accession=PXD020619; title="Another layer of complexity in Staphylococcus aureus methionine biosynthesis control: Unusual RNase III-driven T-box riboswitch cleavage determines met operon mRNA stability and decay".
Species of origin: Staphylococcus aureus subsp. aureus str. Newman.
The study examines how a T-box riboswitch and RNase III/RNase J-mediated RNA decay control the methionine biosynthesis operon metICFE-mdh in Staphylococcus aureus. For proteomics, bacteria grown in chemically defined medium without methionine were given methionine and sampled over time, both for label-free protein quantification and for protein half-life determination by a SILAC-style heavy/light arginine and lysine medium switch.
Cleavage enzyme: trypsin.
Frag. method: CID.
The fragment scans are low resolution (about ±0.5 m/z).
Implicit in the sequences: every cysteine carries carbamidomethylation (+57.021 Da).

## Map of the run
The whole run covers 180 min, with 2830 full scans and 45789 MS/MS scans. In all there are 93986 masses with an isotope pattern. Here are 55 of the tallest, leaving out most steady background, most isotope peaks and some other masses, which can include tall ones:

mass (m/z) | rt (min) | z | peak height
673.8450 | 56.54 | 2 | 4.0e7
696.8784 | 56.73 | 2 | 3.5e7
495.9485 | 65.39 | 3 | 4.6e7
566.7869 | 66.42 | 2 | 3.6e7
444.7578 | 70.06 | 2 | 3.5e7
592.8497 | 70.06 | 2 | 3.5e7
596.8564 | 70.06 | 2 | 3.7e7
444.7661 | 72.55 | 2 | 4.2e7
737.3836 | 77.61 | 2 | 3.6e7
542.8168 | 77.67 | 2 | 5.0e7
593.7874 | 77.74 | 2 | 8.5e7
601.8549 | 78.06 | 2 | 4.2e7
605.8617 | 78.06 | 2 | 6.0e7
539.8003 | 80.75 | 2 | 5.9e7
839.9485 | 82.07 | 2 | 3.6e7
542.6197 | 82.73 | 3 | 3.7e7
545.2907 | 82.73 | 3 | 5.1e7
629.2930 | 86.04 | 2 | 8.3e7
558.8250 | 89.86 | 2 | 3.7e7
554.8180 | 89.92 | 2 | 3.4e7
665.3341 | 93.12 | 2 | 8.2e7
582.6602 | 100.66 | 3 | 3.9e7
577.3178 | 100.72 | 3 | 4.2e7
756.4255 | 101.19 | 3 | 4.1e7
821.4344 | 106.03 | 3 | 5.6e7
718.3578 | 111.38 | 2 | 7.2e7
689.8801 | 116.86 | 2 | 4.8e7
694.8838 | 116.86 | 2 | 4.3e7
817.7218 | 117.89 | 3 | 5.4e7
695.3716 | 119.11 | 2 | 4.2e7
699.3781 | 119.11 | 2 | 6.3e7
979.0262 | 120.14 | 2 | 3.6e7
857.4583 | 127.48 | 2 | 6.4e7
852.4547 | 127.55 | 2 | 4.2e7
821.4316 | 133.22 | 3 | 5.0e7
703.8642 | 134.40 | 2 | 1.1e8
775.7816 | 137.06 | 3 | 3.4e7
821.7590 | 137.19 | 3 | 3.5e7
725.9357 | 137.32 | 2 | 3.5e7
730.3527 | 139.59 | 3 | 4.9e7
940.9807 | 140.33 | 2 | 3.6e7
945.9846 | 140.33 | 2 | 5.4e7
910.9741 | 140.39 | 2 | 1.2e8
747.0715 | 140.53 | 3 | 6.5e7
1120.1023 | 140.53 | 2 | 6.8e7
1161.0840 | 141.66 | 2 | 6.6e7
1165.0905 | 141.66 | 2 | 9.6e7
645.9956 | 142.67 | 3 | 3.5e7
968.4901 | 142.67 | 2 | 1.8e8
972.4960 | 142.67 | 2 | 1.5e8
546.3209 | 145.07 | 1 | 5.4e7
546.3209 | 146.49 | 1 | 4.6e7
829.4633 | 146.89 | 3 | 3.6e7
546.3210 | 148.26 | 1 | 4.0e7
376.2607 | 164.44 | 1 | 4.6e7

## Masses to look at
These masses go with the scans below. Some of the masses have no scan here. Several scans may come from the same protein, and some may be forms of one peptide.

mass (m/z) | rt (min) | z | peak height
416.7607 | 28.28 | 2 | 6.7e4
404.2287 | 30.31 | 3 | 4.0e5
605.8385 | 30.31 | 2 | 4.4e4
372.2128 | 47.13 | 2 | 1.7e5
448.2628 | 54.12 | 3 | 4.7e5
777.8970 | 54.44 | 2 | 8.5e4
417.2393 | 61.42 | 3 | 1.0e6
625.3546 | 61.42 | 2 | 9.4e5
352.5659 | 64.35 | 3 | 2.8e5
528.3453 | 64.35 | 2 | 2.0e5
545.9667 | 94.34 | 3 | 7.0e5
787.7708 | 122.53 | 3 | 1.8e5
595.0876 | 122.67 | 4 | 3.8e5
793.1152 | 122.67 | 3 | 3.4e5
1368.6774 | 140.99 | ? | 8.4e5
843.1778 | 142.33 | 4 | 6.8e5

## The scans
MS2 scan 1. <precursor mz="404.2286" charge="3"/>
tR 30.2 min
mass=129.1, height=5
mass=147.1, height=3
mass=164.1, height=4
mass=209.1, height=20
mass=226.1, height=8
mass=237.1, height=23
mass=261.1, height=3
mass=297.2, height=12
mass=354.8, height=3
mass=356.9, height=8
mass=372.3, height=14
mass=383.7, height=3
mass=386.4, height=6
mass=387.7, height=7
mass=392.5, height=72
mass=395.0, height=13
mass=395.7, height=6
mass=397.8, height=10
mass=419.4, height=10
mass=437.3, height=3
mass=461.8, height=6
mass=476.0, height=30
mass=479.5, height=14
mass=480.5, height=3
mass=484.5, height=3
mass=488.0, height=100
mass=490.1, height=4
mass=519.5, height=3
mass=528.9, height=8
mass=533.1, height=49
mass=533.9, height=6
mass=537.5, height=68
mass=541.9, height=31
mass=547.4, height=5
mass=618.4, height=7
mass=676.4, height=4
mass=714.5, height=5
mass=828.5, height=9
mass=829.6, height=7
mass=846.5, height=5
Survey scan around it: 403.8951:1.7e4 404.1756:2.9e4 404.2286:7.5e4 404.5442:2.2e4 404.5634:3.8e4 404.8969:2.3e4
Call: HVAERPFLNK, probability 99%
Fragment assignments: y_8++ 488.0, y_9++ 537.5, b_9++ 533.1, b_8++ 476.0, b_2+ 237.1, a_2+ 209.1, b_5++ 297.2, b_7++ 419.4, y_6++ 387.7, y_5+ 618.4, y_1-H2O+ 129.1, y_2+ 261.1, y_1+ 147.1, b_4+ 437.3

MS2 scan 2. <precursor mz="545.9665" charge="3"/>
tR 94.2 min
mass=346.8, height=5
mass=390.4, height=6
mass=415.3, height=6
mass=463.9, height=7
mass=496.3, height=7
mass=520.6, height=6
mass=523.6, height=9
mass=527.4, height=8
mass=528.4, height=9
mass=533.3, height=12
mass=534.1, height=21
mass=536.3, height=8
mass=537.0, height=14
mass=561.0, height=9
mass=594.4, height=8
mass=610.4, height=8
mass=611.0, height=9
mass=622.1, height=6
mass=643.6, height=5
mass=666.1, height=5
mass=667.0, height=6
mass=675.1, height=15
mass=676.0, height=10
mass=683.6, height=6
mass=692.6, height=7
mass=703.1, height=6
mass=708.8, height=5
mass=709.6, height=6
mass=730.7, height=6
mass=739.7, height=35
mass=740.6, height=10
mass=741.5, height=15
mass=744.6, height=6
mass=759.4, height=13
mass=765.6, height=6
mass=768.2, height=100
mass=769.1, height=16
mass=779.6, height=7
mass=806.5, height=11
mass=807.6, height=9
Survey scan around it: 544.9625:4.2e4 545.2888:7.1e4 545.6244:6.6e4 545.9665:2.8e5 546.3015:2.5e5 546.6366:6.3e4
Call: no reliable match

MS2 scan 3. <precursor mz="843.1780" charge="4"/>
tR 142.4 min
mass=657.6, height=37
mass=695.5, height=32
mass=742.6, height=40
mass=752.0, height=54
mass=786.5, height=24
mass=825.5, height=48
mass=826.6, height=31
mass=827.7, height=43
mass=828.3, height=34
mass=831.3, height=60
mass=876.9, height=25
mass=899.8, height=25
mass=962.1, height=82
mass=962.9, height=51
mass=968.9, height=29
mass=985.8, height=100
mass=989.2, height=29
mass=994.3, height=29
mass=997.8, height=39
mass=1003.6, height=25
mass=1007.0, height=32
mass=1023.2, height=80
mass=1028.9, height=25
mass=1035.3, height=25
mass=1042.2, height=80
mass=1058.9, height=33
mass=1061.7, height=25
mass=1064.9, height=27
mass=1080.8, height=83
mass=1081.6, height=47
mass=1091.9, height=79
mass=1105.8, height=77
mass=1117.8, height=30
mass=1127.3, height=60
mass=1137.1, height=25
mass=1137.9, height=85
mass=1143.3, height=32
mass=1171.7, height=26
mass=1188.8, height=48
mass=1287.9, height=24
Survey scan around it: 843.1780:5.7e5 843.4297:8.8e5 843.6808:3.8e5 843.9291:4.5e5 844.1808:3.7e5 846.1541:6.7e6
Call: IK(+8.01)DIYESMEEIADK(+8.01)CQIVANNFETIIMK(+8.01), probability 80% or none of these, probability 20%
Fragment assignments: b_16++ 985.8, b_17++ 1042.2, b_18++ 1091.9, y_19++ or b_19++ 1127.3, y_19+++ or b_19+++ 752.0, y_10+ 1188.8, y_6+ 742.6, b_16+++ 657.6, y_10-NH3+ 1171.7, y_8+ 1003.6, b_26+++ 1028.9, b_22+++ 876.9, y_11+ 1287.9

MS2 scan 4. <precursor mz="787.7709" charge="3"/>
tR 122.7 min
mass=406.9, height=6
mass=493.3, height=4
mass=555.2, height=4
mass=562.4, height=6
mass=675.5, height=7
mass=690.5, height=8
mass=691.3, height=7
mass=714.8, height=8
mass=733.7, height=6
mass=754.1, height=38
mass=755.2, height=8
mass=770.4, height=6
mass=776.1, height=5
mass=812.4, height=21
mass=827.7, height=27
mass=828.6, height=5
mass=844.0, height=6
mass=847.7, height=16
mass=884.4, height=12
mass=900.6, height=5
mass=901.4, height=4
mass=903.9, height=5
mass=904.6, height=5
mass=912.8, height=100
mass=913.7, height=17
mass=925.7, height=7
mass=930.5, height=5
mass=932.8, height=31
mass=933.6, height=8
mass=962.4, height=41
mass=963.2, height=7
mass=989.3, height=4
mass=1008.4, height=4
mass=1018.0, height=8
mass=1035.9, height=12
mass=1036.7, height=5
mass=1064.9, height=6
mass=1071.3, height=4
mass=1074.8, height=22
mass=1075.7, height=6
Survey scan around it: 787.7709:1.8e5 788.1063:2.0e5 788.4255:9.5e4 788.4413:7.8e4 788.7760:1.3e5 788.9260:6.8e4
Call: YGAFVGLFPGKDALLHISQISK, probability 99%
Fragment assignments: y_17++ 912.8, y_18++ 962.4, y_14++ 754.1, y_15++ 827.7, y_7+ 812.4, y_19++ 1035.9, y_16++ 884.4, y_20+++ 714.8, y_8+ 925.7, y_6+ 675.5, y_5+ 562.4, b_16++ 844.0, y_7++ 406.9, b_20++ 1064.9, b_17++ 900.6, b_19++ 1008.4, y_20++ 1071.3

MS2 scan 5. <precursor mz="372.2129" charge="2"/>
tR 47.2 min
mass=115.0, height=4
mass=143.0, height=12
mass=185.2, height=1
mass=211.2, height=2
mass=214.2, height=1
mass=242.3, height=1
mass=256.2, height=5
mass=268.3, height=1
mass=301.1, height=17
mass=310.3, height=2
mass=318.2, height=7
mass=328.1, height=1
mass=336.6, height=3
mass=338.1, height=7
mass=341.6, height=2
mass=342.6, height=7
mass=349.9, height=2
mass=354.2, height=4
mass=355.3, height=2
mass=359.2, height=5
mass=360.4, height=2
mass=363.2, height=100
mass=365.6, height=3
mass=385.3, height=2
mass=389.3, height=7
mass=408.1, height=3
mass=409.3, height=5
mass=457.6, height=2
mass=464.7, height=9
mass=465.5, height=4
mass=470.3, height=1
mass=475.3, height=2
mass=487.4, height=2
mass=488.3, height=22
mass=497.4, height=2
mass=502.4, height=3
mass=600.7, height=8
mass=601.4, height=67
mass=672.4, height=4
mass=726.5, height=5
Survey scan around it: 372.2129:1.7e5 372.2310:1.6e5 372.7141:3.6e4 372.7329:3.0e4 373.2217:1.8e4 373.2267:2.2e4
Call: AAIEFGK(+8.01), probability 98%
Fragment assignments: parent-H2O++ 363.2, y_5+ 601.4, y_4+ 488.3, y_5++ 301.1, b_2+ 143.0, y_3+ 359.2, b_3+ 256.2, y_6+ 672.4, a_2+ 115.0

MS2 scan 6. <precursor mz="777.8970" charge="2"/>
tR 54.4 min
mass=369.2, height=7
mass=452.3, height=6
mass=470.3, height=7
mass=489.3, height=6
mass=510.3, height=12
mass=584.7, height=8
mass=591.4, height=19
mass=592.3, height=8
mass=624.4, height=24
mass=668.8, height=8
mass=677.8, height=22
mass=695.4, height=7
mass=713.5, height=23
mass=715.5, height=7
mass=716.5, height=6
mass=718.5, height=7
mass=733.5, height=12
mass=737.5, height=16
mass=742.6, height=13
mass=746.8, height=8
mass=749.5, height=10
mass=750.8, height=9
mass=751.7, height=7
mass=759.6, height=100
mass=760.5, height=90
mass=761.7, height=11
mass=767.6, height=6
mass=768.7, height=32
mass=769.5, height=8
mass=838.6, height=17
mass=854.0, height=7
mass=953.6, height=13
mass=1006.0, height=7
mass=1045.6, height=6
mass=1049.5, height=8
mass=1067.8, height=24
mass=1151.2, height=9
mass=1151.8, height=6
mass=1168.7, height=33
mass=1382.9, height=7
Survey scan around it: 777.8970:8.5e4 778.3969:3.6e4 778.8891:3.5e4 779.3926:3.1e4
Call: EASVTNDTLNNQIK(+8.01), probability 99%
Fragment assignments: y_10+ 1168.7, parent-H2O++ 768.7, y_5+ 624.4, y_9+ 1067.8, y_13++ 713.5, y_7+ 838.6, y_6+ 737.5, y_8+ 953.6, y_4+ 510.3, y_9-H2O+ 1049.5, b_4-H2O+ 369.2, b_5-H2O+ 470.3, b_10+ 1045.6

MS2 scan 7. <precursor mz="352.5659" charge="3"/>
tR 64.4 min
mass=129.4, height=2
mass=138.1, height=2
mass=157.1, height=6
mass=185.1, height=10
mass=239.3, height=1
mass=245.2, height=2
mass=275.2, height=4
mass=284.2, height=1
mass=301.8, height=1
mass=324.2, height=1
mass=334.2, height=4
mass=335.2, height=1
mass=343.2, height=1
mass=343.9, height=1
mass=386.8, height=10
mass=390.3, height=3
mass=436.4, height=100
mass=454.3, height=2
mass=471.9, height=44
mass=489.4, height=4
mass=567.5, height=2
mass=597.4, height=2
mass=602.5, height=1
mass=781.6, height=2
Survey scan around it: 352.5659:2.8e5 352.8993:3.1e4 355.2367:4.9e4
Call: LAVGLLVDKK, probability 99%
Fragment assignments: y_8++ 436.4, y_9++ 471.9, b_2+ 185.1, y_7++ 386.8, a_2+ 157.1, y_2+ 275.2, y_4+ 489.4, y_3+ 390.3, b_5+ 454.3, b_8+ 781.6, b_6+ 567.5, b_3+ 284.2, y_5+ 602.5

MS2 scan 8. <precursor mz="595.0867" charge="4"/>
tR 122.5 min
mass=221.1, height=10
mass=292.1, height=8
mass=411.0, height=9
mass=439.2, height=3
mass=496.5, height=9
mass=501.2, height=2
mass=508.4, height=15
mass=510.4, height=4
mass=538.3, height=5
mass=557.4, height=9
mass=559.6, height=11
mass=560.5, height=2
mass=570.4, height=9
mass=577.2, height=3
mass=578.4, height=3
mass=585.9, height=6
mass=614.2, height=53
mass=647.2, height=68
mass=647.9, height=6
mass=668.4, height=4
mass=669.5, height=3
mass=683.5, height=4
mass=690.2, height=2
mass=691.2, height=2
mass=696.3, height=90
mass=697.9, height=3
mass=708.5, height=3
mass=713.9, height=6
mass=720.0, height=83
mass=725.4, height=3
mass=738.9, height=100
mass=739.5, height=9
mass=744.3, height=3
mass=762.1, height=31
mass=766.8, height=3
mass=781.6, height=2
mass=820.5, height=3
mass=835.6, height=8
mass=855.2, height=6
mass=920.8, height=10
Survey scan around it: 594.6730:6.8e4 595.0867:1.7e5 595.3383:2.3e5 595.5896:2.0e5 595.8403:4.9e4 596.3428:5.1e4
Relative to scan 4, this peptide measures about 16.03 Da heavier. Moved by the same mass, divided by the ion's charge: scan 4's y_14++ to 762.1, y_15++ to 835.6, y_17++ to 920.8, y_20+++ to 720.0.
Call: YGAFVGLFPGK(+8.01)DALLHISQISK(+8.01), probability 99%
Fragment assignments: y_21+++ 738.9, y_19+++ 696.3, y_20+++ 720.0, y_18+++ 647.2, y_17+++ 614.2, y_14++ 762.1, y_14+++ 508.4, y_10++ or b_16-H2O+++ 559.6, y_17++ 920.8, b_2+ 221.1, y_15+++ 557.4, y_7++ 411.0, y_5+ 570.4, b_3+ 292.1, y_15++ 835.6, b_5+ 538.3, y_6+ 683.5, b_7+ 708.5, y_7+ 820.5, b_4+ 439.2, b_6-H2O+ 577.2

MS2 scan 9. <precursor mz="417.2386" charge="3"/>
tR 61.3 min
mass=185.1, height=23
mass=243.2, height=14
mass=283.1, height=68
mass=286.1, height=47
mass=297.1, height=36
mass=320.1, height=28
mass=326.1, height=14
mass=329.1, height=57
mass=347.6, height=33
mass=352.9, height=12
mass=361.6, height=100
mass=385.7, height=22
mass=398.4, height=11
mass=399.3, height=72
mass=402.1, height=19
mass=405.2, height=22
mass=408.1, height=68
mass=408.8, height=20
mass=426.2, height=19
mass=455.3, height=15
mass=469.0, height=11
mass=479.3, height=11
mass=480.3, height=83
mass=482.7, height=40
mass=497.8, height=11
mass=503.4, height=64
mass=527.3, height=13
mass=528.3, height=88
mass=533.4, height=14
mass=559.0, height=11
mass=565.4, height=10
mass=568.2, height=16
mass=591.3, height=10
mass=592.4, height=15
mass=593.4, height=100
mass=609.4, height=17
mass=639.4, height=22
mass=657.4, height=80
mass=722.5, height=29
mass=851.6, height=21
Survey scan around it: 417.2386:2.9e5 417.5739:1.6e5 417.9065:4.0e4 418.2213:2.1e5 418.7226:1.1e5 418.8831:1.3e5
Call: AR(+10.01)EIIEEITR(+10.01), probability 99%
Fragment assignments: b_5+ 593.4, b_6++ 361.6, y_4+ 528.3, b_4+ 480.3, y_5+ 657.4, y_3+ 399.3, y_5++ 329.1, y_2+ 286.1, b_8++ 482.7, b_5++ 297.1, b_6+ 722.5, y_1+ 185.1, y_6++ 385.7, y_5-H2O+ 639.4, b_7+ 851.6, b_7++ 426.2, b_9++ 533.4, b_6-H2O++ 352.9, y_8-H2O++ 497.8

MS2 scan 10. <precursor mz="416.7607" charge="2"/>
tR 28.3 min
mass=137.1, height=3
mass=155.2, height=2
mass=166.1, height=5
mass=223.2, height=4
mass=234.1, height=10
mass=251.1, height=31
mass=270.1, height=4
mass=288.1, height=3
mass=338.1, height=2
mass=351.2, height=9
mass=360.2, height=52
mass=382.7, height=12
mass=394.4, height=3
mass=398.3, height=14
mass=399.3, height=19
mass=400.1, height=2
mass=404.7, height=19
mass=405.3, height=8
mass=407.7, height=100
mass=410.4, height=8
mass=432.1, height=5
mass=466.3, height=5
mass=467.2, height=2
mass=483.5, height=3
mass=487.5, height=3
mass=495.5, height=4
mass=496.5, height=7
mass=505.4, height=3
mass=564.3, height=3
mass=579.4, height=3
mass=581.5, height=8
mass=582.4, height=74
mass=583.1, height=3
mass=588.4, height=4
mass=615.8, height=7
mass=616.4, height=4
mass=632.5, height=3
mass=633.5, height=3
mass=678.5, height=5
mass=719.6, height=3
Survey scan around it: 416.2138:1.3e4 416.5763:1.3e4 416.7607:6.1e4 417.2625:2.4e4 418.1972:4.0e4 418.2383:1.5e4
Call: IHSINIK(+8.01), probability 99%
Fragment assignments: parent-H2O++ 407.7, y_5+ 582.4, y_6++ 360.2, b_2+ 251.1, b_2-NH3+ 234.1, y_6-H2O++ 351.2, b_6+ 678.5, a_2+ 223.2, y_4+ 495.5, y_6+ 719.6, y_5-H2O+ 564.3, y_1-H2O+ 137.1, y_1+ 155.2, b_3+ 338.1

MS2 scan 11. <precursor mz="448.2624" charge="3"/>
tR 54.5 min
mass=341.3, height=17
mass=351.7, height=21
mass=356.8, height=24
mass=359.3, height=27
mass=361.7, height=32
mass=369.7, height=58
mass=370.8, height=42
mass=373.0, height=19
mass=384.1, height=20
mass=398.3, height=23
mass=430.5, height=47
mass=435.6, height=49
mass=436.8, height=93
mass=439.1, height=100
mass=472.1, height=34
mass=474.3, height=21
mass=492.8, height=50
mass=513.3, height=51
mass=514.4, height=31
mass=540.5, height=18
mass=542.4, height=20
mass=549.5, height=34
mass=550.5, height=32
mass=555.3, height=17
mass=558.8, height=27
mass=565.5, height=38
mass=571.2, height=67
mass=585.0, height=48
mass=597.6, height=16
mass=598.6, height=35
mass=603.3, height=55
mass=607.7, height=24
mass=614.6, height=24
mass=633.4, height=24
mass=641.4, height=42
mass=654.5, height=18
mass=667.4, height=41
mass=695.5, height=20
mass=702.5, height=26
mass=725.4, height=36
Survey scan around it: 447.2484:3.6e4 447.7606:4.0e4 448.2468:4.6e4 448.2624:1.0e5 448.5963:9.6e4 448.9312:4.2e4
Call: NRIEKVEDVLK, probability 99%
Fragment assignments: y_5+ 603.3, b_4+ 513.3, b_8++ 492.8, b_7++ 435.6, b_5+ 641.4, y_3+ 359.3, y_6+ 702.5, y_4+ 474.3, y_6++ 351.7, b_9++ 542.4

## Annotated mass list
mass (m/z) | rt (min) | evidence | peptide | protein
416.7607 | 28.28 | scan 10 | IHSINIK(+8.01) | Uncharacterized protein (A0A0H3K7D8)
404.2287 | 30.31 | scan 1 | HVAERPFLNK | poxB
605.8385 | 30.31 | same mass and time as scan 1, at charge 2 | HVAERPFLNK | poxB
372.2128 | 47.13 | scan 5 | AAIEFGK(+8.01) | Uncharacterized protein (A0A0H3K7D8)
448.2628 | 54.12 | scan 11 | NRIEKVEDVLK | pnp
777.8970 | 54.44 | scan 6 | EASVTNDTLNNQIK(+8.01) | dtd
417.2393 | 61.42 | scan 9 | AR(+10.01)EIIEEITR(+10.01) | pnp
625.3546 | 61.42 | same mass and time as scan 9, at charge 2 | AR(+10.01)EIIEEITR(+10.01) | pnp
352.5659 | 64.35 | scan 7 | LAVGLLVDKK | Uncharacterized protein (A0A0H3K7D8)
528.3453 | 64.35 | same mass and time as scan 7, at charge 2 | LAVGLLVDKK | Uncharacterized protein (A0A0H3K7D8)
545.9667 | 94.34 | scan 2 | unassigned | -
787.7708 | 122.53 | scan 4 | YGAFVGLFPGKDALLHISQISK | pnp
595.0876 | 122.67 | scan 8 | YGAFVGLFPGK(+8.01)DALLHISQISK(+8.01) | pnp
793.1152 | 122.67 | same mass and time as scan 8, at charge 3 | YGAFVGLFPGK(+8.01)DALLHISQISK(+8.01) | pnp
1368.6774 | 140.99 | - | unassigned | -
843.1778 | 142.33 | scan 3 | IK(+8.01)DIYESMEEIADK(+8.01)CQIVANNFETIIMK(+8.01) (uncertain) | Uncharacterized protein (A0A0H3K7D8), if the peptide is right

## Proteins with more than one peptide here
- Scans 4, 8, 9 and 11: 3 peptides of Polyribonucleotide nucleotidyltransferase (pnp, A6QGH3). These scans cover residues 612-621 and 639-671 of its 698 residues.
- Scans 5, 7 and 10: 3 peptides of Uncharacterized protein (NWMN_0632, A0A0H3K7D8). These scans cover residues 23-29, 125-134 and 140-146 of its 205 residues. Scan 3 may belong here too.